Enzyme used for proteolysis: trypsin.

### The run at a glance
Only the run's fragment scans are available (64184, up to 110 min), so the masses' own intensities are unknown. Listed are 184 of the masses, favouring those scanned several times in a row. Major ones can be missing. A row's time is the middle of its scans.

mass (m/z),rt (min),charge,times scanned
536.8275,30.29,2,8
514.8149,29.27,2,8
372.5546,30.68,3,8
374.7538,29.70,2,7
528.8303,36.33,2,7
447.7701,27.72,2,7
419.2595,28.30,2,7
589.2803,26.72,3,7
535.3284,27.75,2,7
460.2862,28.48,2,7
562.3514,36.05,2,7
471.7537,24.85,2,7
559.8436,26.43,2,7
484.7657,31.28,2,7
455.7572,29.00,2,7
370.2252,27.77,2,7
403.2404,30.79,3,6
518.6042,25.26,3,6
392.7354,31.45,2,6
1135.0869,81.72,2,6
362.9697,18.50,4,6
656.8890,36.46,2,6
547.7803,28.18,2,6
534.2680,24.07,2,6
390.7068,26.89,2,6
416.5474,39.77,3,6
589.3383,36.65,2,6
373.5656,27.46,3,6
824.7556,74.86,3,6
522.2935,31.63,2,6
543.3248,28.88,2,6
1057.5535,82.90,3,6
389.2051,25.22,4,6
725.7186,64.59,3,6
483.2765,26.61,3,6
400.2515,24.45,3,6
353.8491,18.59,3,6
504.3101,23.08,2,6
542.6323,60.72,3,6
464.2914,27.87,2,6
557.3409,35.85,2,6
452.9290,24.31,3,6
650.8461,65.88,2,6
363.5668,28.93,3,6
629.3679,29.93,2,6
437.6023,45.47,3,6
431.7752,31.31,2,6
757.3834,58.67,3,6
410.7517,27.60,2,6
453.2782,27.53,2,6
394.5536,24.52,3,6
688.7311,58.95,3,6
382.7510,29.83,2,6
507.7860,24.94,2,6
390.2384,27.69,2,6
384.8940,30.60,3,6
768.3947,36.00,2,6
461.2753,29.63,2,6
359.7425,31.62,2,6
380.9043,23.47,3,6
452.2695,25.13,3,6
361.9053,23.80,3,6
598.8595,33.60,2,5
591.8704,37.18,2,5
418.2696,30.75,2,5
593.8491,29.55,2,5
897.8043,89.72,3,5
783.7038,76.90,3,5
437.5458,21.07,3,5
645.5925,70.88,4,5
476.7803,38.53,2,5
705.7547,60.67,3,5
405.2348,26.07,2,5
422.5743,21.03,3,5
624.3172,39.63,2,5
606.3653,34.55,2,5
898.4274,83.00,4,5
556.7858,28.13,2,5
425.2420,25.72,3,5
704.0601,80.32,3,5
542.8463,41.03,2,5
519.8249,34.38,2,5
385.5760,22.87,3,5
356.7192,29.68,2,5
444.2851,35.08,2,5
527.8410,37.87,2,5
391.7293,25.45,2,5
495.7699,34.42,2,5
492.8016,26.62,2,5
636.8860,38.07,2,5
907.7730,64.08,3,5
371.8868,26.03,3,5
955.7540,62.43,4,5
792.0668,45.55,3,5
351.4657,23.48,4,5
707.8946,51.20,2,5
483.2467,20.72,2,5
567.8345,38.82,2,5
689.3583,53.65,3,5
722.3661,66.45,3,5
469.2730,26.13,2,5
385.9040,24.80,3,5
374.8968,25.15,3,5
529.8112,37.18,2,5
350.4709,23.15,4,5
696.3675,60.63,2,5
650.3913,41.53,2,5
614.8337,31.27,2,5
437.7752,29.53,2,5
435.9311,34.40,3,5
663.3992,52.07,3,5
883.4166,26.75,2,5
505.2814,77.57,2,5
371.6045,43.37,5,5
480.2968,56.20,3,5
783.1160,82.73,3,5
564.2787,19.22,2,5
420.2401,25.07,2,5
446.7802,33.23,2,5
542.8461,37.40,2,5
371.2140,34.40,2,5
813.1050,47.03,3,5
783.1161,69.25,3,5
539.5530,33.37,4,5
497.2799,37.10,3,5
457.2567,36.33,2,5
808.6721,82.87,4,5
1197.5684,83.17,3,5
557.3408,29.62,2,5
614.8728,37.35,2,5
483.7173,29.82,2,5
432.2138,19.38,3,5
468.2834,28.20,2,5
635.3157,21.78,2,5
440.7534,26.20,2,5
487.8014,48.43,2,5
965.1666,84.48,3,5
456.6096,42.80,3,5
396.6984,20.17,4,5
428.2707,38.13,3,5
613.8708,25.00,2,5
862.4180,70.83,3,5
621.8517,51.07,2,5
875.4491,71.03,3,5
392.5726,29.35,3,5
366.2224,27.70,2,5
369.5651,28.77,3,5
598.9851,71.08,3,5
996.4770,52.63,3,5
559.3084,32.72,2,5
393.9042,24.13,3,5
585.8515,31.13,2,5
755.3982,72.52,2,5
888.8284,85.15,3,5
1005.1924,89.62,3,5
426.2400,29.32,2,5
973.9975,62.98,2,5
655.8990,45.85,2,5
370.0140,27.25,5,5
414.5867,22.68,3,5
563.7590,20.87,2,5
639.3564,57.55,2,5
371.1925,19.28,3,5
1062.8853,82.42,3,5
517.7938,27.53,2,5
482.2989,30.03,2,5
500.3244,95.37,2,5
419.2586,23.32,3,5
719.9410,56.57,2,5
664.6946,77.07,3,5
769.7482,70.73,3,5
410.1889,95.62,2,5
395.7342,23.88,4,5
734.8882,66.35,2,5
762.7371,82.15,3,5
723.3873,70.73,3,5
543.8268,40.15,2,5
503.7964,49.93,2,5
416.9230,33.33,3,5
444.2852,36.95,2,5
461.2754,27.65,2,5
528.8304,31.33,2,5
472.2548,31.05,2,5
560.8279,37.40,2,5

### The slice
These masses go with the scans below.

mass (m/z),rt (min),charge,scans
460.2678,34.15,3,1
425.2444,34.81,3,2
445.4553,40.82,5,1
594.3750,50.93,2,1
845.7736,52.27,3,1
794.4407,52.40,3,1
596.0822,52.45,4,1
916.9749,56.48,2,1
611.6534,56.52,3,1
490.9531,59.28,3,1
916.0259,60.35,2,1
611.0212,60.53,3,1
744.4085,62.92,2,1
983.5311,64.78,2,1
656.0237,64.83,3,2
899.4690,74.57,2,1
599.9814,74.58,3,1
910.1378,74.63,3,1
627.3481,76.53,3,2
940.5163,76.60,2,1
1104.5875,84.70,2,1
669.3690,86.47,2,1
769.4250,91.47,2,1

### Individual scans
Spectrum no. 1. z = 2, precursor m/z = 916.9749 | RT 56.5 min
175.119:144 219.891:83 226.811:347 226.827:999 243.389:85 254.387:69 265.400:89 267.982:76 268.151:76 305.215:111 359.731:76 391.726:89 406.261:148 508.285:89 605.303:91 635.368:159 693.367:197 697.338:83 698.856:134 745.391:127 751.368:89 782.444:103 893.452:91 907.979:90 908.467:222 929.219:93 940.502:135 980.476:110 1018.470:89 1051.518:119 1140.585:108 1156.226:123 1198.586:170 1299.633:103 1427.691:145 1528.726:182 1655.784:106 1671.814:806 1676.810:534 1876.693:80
What each peak is:
mz,ion
175.119,y1 +R
508.285,y4 +AVY
693.367,y6 +AN
893.452,y8 +AE
980.476,y9 +S
1051.518,y10 +A
1198.586,y11 +F
1299.633,y12 +T
1427.691,y13 +Q
406.261,b1 +(tmtpro)-T
635.368,b3 +QT
782.444,b4 +F
940.502,b6 +AS
1140.585,b8 +AE
605.303,y5-NH3
907.979,precursor-H2O²⁺
908.467,precursor-NH3²⁺
305.215,cleaved tag
Best match: (tmtpro)-TQTFASAEANAVYR
Posterior probability: 99%

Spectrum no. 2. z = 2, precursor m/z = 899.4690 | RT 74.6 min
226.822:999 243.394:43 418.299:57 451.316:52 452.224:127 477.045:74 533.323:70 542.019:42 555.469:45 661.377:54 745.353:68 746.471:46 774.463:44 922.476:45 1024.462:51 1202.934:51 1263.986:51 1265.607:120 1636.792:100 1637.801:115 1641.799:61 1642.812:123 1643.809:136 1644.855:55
What each peak is:
mz,ion
452.224,y3 +NYR
1024.462,y8
1265.607,y10 +QL
418.299,b1 +(tmtpro)-I
533.323,b2 +D
661.377,b3 +Q
774.463,b4 +L
746.471,a4
Best match: (tmtpro)-IDQLSQELDNYR
Posterior probability: 90%

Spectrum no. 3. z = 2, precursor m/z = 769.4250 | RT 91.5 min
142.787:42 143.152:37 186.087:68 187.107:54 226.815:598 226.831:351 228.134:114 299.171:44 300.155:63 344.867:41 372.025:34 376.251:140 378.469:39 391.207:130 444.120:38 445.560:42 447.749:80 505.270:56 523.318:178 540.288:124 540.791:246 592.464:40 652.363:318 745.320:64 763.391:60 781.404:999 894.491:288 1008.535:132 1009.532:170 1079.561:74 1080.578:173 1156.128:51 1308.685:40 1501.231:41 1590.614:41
What each peak is:
mz,ion
376.251,b1 +(tmtpro)-A
523.318,b2 +F
652.363,b3 +Q(deam)
781.404,b4 +E
894.491,b5 +L
1008.535,b6 +N
1079.561,b7 +A
763.391,b4-H2O
186.087,int NA
228.134,int LN
299.171,int LNA
300.155,int AID
Best match: (tmtpro)-AFQ(deam)ELNAIDVL
Posterior probability: 99%

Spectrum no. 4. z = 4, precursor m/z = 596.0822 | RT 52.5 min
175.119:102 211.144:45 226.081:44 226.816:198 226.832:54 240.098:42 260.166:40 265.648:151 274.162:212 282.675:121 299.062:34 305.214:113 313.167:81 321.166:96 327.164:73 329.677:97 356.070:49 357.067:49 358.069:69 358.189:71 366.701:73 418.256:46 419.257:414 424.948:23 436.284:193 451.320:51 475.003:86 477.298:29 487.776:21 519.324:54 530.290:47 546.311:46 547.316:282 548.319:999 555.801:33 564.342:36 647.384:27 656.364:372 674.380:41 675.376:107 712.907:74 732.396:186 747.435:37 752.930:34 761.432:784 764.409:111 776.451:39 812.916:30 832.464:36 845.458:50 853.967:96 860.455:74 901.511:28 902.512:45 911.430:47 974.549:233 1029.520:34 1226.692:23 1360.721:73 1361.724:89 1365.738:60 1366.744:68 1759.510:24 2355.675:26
What each peak is:
mz,ion
175.119,y1 +R
548.319,y4 +PLY
656.364,y8²⁺
712.907,y9²⁺ +I
761.432,y10²⁺ +P
853.967,y12²⁺ +GQ
419.257,b1 +(tmtpro)-N
547.316,b2 +Q
675.376,b3 +Q
732.396,b4 +G
860.455,b5 +Q
845.458,y12-NH3²⁺
530.290,b2-NH3
519.324,a2
647.384,a3
832.464,a5
211.144,int PI
764.409,int SEK(tmtpro)D
974.549,int PISEK(tmtpro)D
305.214,cleaved tag
Best match: (tmtpro)-NQQGQPISEK(tmtpro)DPLYR
Posterior probability: 99%

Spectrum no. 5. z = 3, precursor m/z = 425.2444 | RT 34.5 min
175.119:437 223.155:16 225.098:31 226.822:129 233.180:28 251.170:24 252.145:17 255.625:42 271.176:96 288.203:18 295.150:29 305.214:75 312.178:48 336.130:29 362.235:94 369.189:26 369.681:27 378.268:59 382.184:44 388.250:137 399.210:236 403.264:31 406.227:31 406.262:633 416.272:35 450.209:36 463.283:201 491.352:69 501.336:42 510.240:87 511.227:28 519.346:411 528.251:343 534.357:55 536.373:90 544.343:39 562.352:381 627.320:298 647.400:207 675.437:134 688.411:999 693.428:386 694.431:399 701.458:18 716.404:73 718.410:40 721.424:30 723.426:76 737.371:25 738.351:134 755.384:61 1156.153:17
What each peak is:
mz,ion
175.119,y1 +R
312.178,y2 +H
399.210,y3 +S
528.251,y4 +E
627.320,y5 +V
755.384,y6 +Q
406.262,b1 +(tmtpro)-T
519.346,b2 +L
647.400,b3 +Q
295.150,y2-NH3
382.184,y3-NH3
510.240,y4-H2O
511.227,y4-NH3
255.625,y4-H2O²⁺
737.371,y6-H2O
738.351,y6-NH3
369.189,y6-H2O²⁺
369.681,y6-NH3²⁺
501.336,b2-H2O
378.268,a1
491.352,a2
225.098,int SH
305.214,cleaved tag
Best match: (tmtpro)-TLQVESHR
Posterior probability: 99%

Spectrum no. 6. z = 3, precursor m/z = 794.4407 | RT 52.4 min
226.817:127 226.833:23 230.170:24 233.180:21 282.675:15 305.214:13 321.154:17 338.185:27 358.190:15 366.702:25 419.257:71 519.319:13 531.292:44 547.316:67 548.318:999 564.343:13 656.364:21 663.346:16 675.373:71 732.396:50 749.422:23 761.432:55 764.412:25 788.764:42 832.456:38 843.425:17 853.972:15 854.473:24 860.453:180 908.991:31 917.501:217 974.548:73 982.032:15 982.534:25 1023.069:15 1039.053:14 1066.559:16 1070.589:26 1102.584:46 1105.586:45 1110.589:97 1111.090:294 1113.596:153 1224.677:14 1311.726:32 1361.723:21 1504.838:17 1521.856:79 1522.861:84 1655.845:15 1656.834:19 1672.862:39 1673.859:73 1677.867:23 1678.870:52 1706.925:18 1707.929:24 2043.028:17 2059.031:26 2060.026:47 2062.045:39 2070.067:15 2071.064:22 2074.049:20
Same neutral mass as scan 4, at another charge and at about the same time. Recurring here: scan 4's b2, b3, b4, b5, y4, y8²⁺, y10²⁺ and y12²⁺.
What each peak is:
mz,ion
338.185,y2 +YR
548.318,y4 +PL
663.346,y5 +D
1311.726,y8 +SEK(tmtpro)
656.364,y8²⁺
1521.856,y10 +PI
761.432,y10²⁺
1706.925,y12 +GQ
853.972,y12²⁺
982.032,y14²⁺ +QQ
419.257,b1 +(tmtpro)-N
547.316,b2 +Q
675.373,b3 +Q
732.396,b4 +G
860.453,b5 +Q
1070.589,b7 +PI
917.501,b11²⁺
321.154,y2-NH3
531.292,y4-NH3
1504.838,y10-NH3
843.425,b5-NH3
908.991,b11-NH3²⁺
519.319,a2
832.456,a5
788.764,precursor-NH3³⁺
764.412,int SEK(tmtpro)D
974.548,int PISEK(tmtpro)D
305.214,cleaved tag
854.473,y12²⁺ 13C
982.534,y14²⁺ 13C
1522.861,y10 13C
1707.929,y12 13C
Best match: (tmtpro)-NQQGQPISEK(tmtpro)DPLYR
Posterior probability: 99%

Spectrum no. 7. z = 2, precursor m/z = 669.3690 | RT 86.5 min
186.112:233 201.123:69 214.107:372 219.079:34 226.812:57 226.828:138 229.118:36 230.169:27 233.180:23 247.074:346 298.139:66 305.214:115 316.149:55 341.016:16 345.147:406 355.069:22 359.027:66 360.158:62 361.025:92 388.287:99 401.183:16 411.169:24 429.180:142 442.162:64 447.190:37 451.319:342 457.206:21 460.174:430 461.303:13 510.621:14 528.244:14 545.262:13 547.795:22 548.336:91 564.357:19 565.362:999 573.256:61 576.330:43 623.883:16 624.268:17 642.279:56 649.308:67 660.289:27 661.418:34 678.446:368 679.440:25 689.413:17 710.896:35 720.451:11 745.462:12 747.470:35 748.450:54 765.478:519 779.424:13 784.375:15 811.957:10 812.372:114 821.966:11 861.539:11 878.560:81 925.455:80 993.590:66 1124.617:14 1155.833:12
What each peak is:
mz,ion
451.319,y1 +K(tmtpro)
565.362,y2 +N
678.446,y3 +L
660.289,b4
548.336,y2-NH3
661.418,y3-NH3
642.279,b4-H2O
305.214,cleaved tag
Best match: (ac)-M(ox)RWQLNK(tmtpro)
Posterior probability: 30%

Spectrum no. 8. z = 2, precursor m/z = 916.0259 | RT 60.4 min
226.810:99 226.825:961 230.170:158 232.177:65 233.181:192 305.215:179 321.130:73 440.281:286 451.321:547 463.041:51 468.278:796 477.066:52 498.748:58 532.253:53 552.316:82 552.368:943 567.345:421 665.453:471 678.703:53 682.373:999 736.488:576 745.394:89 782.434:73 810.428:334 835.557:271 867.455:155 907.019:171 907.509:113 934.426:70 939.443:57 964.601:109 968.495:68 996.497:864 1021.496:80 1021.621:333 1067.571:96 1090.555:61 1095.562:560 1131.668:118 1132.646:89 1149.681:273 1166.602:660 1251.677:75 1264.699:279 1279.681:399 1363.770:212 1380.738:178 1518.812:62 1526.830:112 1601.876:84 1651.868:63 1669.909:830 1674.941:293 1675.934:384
What each peak is:
mz,ion
451.321,y1 +K(tmtpro)
552.368,y2 +T
665.453,y3 +I
736.488,y4 +A
835.557,y5 +V
964.601,y6 +E
1021.621,y7 +G
1149.681,y8 +Q
1264.699,y9 +D
1363.770,y10 +V
468.278,b1 +(tmtpro)-Y
567.345,b2 +V
682.373,b3 +D
810.428,b4 +Q
867.455,b5 +G
996.497,b6 +E
1095.562,b7 +V
1166.602,b8 +A
1279.681,b9 +I
1380.738,b10 +T
1131.668,y8-H2O
1132.646,y8-NH3
440.281,a1
782.434,a4
968.495,a6
1067.571,a7
907.019,precursor-H2O²⁺
907.509,precursor-NH3²⁺
305.215,cleaved tag
Best match: (tmtpro)-YVDQGEVAITK(tmtpro)
Posterior probability: 99%

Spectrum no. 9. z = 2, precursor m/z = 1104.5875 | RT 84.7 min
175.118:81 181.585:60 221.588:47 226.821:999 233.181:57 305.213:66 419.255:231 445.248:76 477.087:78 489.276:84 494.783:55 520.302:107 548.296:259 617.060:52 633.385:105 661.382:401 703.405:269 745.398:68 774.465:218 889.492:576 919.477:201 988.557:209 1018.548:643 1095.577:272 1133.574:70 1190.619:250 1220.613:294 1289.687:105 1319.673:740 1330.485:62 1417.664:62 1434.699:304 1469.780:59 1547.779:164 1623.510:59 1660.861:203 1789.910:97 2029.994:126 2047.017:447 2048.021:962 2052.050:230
What each peak is:
mz,ion
175.118,y1 +R
489.276,y4 +NSI
703.405,y6 +TI
919.477,y8 +SE
1018.548,y9 +V
1133.574,y10 +D
1220.613,y11 +S
1319.673,y12 +V
1434.699,y13 +D
1547.779,y14 +L
1660.861,y15 +L
1789.910,y16 +E
419.255,b1 +(tmtpro)-N
548.296,b2 +E
661.382,b3 +L
774.465,b4 +L
889.492,b5 +D
988.557,b6 +V
1190.619,b8 +SD
1289.687,b9 +V
1417.664,y13-NH3
520.302,a2
633.385,a3
1095.577,precursor-H2O²⁺
305.213,cleaved tag
Best match: (tmtpro)-NELLDVSDVSETINSIR
Posterior probability: 99%

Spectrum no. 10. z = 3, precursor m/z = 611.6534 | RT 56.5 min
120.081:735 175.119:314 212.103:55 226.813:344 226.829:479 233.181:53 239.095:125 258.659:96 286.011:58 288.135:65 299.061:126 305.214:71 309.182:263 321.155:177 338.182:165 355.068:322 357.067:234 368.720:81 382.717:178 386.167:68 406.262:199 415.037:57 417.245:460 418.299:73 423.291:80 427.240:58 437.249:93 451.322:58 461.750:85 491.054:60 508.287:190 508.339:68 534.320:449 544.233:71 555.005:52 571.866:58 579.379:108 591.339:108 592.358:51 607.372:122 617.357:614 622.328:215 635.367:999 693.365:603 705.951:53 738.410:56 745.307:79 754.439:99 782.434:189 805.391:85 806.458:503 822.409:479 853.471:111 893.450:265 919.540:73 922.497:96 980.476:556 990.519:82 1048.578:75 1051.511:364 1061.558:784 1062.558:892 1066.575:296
The same neutral mass as scan 1, in a different charge state and at about the same time. The peaks in common include that scan's b3, b4, y1, y4, y6, y8, y9 and y10.
What each peak is:
mz,ion
175.119,y1 +R
338.182,y2 +Y
437.249,y3 +V
508.287,y4 +A
622.328,y5 +N
693.365,y6 +A
822.409,y7 +E
893.450,y8 +A
980.476,y9 +S
1051.511,y10 +A
406.262,b1 +(tmtpro)-T
534.320,b2 +Q
635.367,b3 +T
782.434,b4 +F
853.471,b5 +A
321.155,y2-NH3
617.357,b3-H2O
922.497,b6-H2O
607.372,a3
754.439,a4
386.167,int AEAN
120.081,Imm-F
305.214,cleaved tag
Best match: (tmtpro)-TQTFASAEANAVYR
Posterior probability: 99%
Probably mixed in: (tmtpro)-LSSVDLER, 2+, precursor 611.85. Ions: y3 417.245, b3 592.358, b5 806.458, b6 919.540, b7 1048.578

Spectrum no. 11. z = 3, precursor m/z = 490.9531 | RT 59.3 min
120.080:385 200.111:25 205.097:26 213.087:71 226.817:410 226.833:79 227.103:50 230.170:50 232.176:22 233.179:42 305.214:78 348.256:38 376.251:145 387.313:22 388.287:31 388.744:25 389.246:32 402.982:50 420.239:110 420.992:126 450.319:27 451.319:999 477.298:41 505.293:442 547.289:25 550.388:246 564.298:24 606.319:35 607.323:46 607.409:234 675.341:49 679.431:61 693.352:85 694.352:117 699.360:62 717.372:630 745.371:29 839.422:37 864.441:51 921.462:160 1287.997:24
What each peak is:
mz,ion
451.319,y1 +K(tmtpro)
550.388,y2 +V
607.409,y3 +G
376.251,b1 +(tmtpro)-A
505.293,b2 +E
717.372,b4 +PD
864.441,b5 +F
921.462,b6 +G
699.360,b4-H2O
348.256,a1
477.298,a2
205.097,int FG
213.087,int PD
227.103,int EP
120.080,Imm-F
305.214,cleaved tag
Best match: (tmtpro)-AEPDFGVK(tmtpro)
Posterior probability: 99%

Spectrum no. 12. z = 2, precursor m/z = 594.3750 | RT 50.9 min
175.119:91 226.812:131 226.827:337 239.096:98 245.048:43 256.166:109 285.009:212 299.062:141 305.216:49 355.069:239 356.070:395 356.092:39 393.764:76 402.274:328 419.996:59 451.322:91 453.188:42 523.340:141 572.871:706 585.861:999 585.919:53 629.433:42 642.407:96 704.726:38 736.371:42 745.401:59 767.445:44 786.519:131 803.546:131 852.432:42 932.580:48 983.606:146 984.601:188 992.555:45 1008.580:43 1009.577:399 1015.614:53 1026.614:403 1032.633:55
What each peak is: no assignments
Best match: none found

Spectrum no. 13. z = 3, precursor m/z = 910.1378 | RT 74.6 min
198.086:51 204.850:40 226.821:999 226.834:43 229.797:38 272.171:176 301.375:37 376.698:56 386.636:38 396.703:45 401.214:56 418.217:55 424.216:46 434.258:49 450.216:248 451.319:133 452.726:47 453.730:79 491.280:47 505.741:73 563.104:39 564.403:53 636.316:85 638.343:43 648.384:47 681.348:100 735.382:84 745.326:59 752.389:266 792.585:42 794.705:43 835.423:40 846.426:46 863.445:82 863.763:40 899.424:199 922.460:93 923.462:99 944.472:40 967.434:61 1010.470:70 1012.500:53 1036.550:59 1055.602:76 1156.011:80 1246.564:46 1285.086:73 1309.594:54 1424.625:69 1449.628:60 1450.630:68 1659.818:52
What each peak is:
mz,ion
451.319,y1 +K(tmtpro)
564.403,y2 +L
1055.602,y6
636.316,b3 +(tmtpro)-DES
735.382,b4 +V
863.445,b6 +GA
1010.470,b7 +M(ox)
Best match: (tmtpro)-DESVGAM(ox)VSYQSVTFDQLK(tmtpro)
Posterior probability: 90%

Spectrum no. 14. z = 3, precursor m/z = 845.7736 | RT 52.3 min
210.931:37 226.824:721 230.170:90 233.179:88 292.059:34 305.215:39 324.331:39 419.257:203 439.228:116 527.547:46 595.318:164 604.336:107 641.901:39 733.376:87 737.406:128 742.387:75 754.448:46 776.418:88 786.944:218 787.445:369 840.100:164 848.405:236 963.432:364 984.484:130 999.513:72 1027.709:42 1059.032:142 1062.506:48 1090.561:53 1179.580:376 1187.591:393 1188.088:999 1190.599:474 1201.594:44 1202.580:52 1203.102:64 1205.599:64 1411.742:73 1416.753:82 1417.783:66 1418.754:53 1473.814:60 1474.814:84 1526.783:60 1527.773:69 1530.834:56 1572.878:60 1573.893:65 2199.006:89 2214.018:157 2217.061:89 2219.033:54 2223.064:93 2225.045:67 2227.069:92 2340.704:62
What each peak is:
mz,ion
439.228,y3 +TYR
595.318,y5 +GV
742.387,y6 +F
984.484,y8 +NQ
1473.814,y10 +GK(tmtpro)
737.406,y10²⁺
1572.878,y11 +V
786.944,y11²⁺
1059.032,y16²⁺
419.257,b1 +(tmtpro)-N
604.336,b3 +GQ
733.376,b4 +E
848.405,b5 +D
963.432,b6 +D
1062.506,b7 +V
776.418,b9²⁺ +GK(tmtpro)
999.513,b13²⁺
1090.561,b15-H2O²⁺
840.100,precursor-NH3³⁺
305.215,cleaved tag
787.445,y11²⁺ 13C
1474.814,y10 13C
1573.893,y11 13C
Best match: (tmtpro)-NGQEDDVGK(tmtpro)NQFGVTYR
Posterior probability: 99%

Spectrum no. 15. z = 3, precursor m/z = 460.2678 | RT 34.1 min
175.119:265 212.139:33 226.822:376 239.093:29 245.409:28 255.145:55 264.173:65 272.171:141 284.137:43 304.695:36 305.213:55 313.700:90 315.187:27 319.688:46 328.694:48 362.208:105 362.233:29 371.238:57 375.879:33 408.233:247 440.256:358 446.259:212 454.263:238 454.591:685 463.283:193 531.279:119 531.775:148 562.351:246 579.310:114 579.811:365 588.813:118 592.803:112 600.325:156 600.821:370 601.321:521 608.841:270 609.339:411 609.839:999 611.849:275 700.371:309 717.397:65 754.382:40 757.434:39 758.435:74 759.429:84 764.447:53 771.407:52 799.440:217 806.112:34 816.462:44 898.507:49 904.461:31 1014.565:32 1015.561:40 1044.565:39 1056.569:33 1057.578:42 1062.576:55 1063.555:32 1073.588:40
What each peak is:
mz,ion
175.119,y1 +R
272.171,y2 +P
264.173,y4²⁺ +VR
328.694,y5²⁺ +E
771.407,y6 +D
304.695,b2²⁺ +(tmtpro)-FR
362.208,b3²⁺ +D
255.145,y2-NH3
319.688,y5-H2O²⁺
754.382,y6-NH3
454.263,precursor-H2O³⁺
454.591,precursor-NH3³⁺
305.213,cleaved tag
Best match: (tmtpro)-FRDEVRPR
Posterior probability: 95%

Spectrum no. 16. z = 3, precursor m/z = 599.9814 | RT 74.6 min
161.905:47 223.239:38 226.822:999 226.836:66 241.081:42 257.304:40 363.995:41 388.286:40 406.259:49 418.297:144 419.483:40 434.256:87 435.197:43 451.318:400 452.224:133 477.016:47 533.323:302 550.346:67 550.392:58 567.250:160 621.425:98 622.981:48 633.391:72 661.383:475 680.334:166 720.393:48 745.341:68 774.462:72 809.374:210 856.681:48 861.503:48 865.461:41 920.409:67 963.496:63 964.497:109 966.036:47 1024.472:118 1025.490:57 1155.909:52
Same neutral mass as scan 2, in a different charge state and at about the same time. Recurring here: scan 2's b1, b2, b3, b4, y3 and y8.
What each peak is:
mz,ion
452.224,y3 +NYR
567.250,y4 +D
680.334,y5 +L
809.374,y6 +E
1024.472,y8 +SQ
418.297,b1 +(tmtpro)-I
533.323,b2 +D
661.383,b3 +Q
774.462,b4 +L
861.503,b5 +S
435.197,y3-NH3
920.409,y7-NH3
633.391,a3
Best match: (tmtpro)-IDQLSQELDNYR
Posterior probability: 99%

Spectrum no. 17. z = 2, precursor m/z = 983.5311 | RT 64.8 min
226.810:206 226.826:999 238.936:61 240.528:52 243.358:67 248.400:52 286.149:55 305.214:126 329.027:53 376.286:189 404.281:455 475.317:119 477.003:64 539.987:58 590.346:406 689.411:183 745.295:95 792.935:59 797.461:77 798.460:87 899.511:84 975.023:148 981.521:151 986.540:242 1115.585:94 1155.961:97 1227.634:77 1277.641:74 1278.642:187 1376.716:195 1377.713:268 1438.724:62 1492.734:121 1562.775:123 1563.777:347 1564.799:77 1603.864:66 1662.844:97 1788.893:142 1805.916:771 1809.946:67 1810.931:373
What each peak is:
mz,ion
797.461,y7
1277.641,y11
1376.716,y12 +V
1562.775,y14 +AD
404.281,b1 +(tmtpro)-V
475.317,b2 +A
590.346,b3 +D
689.411,b4 +V
981.521,b6 +YE
286.149,y2-NH3
376.286,a1
975.023,precursor-NH3²⁺
305.214,cleaved tag
1377.713,y12 13C
Best match: (tmtpro)-VADVYESTGPNIIQR
Posterior probability: 90%

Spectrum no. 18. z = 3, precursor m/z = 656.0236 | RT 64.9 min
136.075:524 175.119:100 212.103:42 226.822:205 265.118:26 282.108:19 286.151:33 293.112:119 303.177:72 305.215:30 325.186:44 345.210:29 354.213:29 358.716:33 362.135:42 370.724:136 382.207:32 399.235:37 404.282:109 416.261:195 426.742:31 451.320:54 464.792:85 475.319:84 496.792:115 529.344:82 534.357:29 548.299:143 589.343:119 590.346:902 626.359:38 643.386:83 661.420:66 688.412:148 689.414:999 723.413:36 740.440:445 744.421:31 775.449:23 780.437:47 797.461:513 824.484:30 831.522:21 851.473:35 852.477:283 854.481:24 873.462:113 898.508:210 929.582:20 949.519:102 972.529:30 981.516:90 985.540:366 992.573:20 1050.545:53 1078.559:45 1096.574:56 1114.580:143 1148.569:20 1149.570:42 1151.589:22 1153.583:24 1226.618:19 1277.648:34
Same neutral mass as scan 17, at another charge and at about the same time. Recurring here: scan 17's b1, b2, b3, b4, b6, y7 and y11.
What each peak is:
mz,ion
175.119,y1 +R
303.177,y2 +Q
416.261,y3 +I
529.344,y4 +I
643.386,y5 +N
740.440,y6 +P
370.724,y6²⁺
797.461,y7 +G
399.235,y7²⁺
898.508,y8 +T
985.540,y9 +S
1114.580,y10 +E
1277.648,y11 +Y
404.282,b1 +(tmtpro)-V
475.319,b2 +A
590.346,b3 +D
689.414,b4 +V
852.477,b5 +Y
981.516,b6 +E
1226.618,b9 +STG
286.151,y2-NH3
626.359,y5-NH3
723.413,y6-NH3
780.437,y7-NH3
1096.574,y10-H2O
1050.545,b7-H2O
1151.589,b8-H2O
661.420,a4
824.484,a5
212.103,int PN
265.118,int YE-CO
293.112,int YE
325.186,int PNI
382.207,int GPNI
136.075,Imm-Y
305.215,cleaved tag
Best match: (tmtpro)-VADVYESTGPNIIQR
Posterior probability: 99%
Probably mixed in: (tmtpro)-ENPVEVPPSLM(ox)K(tmtpro), 3+, precursor 655.37. Ions: y1 451.320, b2 548.299, b4 744.421, b5 873.462, b6 972.529, y6 992.573

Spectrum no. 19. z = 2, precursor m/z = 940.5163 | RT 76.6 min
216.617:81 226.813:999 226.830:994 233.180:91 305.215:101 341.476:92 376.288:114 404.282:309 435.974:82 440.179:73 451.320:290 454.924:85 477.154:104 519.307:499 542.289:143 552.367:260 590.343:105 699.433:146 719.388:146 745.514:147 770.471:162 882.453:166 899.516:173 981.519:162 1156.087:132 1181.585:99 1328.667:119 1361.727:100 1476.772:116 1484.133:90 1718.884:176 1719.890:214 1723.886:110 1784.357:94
What each peak is:
mz,ion
451.320,y1 +K(tmtpro)
552.367,y2 +T
699.433,y3 +F
770.471,y4 +A
899.516,y5 +E
1361.727,y9
404.282,b1 +(tmtpro)-V
519.307,b2 +N(deam)
590.343,b3 +A
719.388,b4 +E
882.453,b5 +Y
981.519,b6 +V
1181.585,b8 +EA
1328.667,b9 +F
376.288,a1
305.215,cleaved tag
Best match: (tmtpro)-VN(deam)AEYVEAFTK(tmtpro)
Posterior probability: 99%

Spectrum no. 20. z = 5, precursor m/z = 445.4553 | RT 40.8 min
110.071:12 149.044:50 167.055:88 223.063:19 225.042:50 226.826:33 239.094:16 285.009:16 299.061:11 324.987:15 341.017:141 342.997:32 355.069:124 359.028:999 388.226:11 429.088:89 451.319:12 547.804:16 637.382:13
What each peak is:
mz,ion
451.319,y1 +K(tmtpro)
637.382,y3 +GE
547.804,b7²⁺
110.071,Imm-H
Best match: (tmtpro)-VHRPEGNLEIHGEK(tmtpro)
Posterior probability: 60%

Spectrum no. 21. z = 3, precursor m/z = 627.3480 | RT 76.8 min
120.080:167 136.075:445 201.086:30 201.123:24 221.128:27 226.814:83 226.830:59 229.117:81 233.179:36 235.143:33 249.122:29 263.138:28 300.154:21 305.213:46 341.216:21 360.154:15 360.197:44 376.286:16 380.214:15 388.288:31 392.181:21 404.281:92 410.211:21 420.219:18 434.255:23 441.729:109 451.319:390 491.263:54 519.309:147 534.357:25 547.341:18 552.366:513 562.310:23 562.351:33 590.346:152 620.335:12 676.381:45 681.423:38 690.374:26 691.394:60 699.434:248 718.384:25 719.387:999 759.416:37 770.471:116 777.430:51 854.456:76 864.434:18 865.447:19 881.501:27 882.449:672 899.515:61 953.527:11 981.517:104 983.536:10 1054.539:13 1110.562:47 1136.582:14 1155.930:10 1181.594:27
The same neutral mass as scan 19, at another charge and at about the same time. The peaks in common include that scan's b5, b6, b8, y1, y2, y3, y4 and y5.
What each peak is:
mz,ion
451.319,y1 +K(tmtpro)
552.366,y2 +T
699.434,y3 +F
770.471,y4 +A
899.515,y5 +E
404.281,b1 +(tmtpro)-V
519.309,b2 +N(deam)
590.346,b3 +A
719.387,b4 +E
882.449,b5 +Y
981.517,b6 +V
1110.562,b7 +E
1181.594,b8 +A
534.357,y2-H2O
681.423,y3-H2O
341.216,y3-H2O²⁺
881.501,y5-H2O
864.434,b5-H2O
376.286,a1
562.351,a3
691.394,a4
854.456,a5
953.527,a6
201.086,int AE
201.123,int VE-CO
221.128,int FT-CO
229.117,int VE
235.143,int YV-CO
249.122,int FT
263.138,int YV
300.154,int VEA
392.181,int EYV
120.080,Imm-F
136.075,Imm-Y
305.213,cleaved tag
Best match: (tmtpro)-VN(deam)AEYVEAFTK(tmtpro)
Posterior probability: 99%

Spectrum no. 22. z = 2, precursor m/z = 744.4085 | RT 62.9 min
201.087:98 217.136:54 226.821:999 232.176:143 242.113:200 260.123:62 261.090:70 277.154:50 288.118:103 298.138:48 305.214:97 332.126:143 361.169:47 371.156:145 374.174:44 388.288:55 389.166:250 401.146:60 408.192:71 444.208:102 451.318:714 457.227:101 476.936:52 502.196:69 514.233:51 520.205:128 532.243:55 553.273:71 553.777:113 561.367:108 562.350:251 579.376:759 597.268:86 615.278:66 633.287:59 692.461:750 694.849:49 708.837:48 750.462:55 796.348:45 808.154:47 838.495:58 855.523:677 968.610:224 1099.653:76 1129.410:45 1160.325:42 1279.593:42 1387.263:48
What each peak is:
mz,ion
451.318,y1 +K(tmtpro)
579.376,y2 +Q
692.461,y3 +L
855.523,y4 +Y
968.610,y5 +L
1099.653,y6 +M
260.123,b3 +TSA
389.166,b4 +E
520.205,b5 +M
633.287,b6 +L
796.348,b7 +Y
561.367,y2-H2O
562.350,y2-NH3
838.495,y4-NH3
242.113,b3-H2O
371.156,b4-H2O
502.196,b5-H2O
615.278,b6-H2O
361.169,a4
201.087,int AE
261.090,int EM
277.154,int LY
288.118,int SAE
332.126,int AEM
374.174,int EML
408.192,int MLY
305.214,cleaved tag
Best match: TSAEMLYLQK(tmtpro)
Posterior probability: 99%

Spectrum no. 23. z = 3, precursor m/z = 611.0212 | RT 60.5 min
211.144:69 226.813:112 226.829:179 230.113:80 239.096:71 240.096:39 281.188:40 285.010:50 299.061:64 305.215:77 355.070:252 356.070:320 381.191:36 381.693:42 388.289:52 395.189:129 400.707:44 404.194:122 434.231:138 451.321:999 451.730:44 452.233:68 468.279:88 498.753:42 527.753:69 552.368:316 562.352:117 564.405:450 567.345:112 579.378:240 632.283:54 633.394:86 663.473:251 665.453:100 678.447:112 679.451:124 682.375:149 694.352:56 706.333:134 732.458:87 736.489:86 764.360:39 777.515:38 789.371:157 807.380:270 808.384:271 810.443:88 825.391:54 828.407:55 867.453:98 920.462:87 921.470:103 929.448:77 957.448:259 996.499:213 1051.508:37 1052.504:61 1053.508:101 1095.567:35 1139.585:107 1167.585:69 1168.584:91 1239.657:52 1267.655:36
The same neutral mass as scan 8, in a different charge state and at about the same time. The peaks in common include scan 8's b3, b5, b6, b7, y1, y2, y3 and y4.
What each peak is:
mz,ion
451.321,y1 +K(tmtpro)
552.368,y2 +T
665.453,y3 +I
736.489,y4 +A
468.279,b1 +(tmtpro)-Y
567.345,b2 +V
682.375,b3 +D
867.453,b5 +QG
996.499,b6 +E
1095.567,b7 +V
305.215,cleaved tag
Best match: (tmtpro)-YVDQGEVAITK(tmtpro)
Posterior probability: 99%
Probably mixed in: (tmtpro)-DDGNTIMVVQK(tmtpro), 3+, precursor 610.01. Ions: y2 579.378, y3 678.447, b4 706.333, y4 777.515, b5 807.380, b6 920.462, b7 1051.508

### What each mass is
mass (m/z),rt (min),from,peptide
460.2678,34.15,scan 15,(tmtpro)-FRDEVRPR
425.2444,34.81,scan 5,(tmtpro)-TLQVESHR
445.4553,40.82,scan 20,(tmtpro)-VHRPEGNLEIHGEK(tmtpro) (uncertain)
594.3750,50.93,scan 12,unassigned
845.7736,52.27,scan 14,(tmtpro)-NGQEDDVGK(tmtpro)NQFGVTYR
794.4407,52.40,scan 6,(tmtpro)-NQQGQPISEK(tmtpro)DPLYR
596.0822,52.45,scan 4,(tmtpro)-NQQGQPISEK(tmtpro)DPLYR
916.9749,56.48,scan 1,(tmtpro)-TQTFASAEANAVYR
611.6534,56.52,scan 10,(tmtpro)-TQTFASAEANAVYR
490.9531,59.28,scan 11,(tmtpro)-AEPDFGVK(tmtpro)
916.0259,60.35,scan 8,(tmtpro)-YVDQGEVAITK(tmtpro)
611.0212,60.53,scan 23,(tmtpro)-YVDQGEVAITK(tmtpro)
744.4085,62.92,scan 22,TSAEMLYLQK(tmtpro)
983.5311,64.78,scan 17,(tmtpro)-VADVYESTGPNIIQR
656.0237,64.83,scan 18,(tmtpro)-VADVYESTGPNIIQR
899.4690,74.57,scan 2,(tmtpro)-IDQLSQELDNYR
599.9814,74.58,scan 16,(tmtpro)-IDQLSQELDNYR
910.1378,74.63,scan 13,(tmtpro)-DESVGAM(ox)VSYQSVTFDQLK(tmtpro)
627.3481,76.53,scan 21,(tmtpro)-VN(deam)AEYVEAFTK(tmtpro)
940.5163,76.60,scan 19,(tmtpro)-VN(deam)AEYVEAFTK(tmtpro)
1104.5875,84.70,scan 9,(tmtpro)-NELLDVSDVSETINSIR
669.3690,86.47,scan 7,(ac)-M(ox)RWQLNK(tmtpro) (only a guess)
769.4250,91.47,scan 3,(tmtpro)-AFQ(deam)ELNAIDVL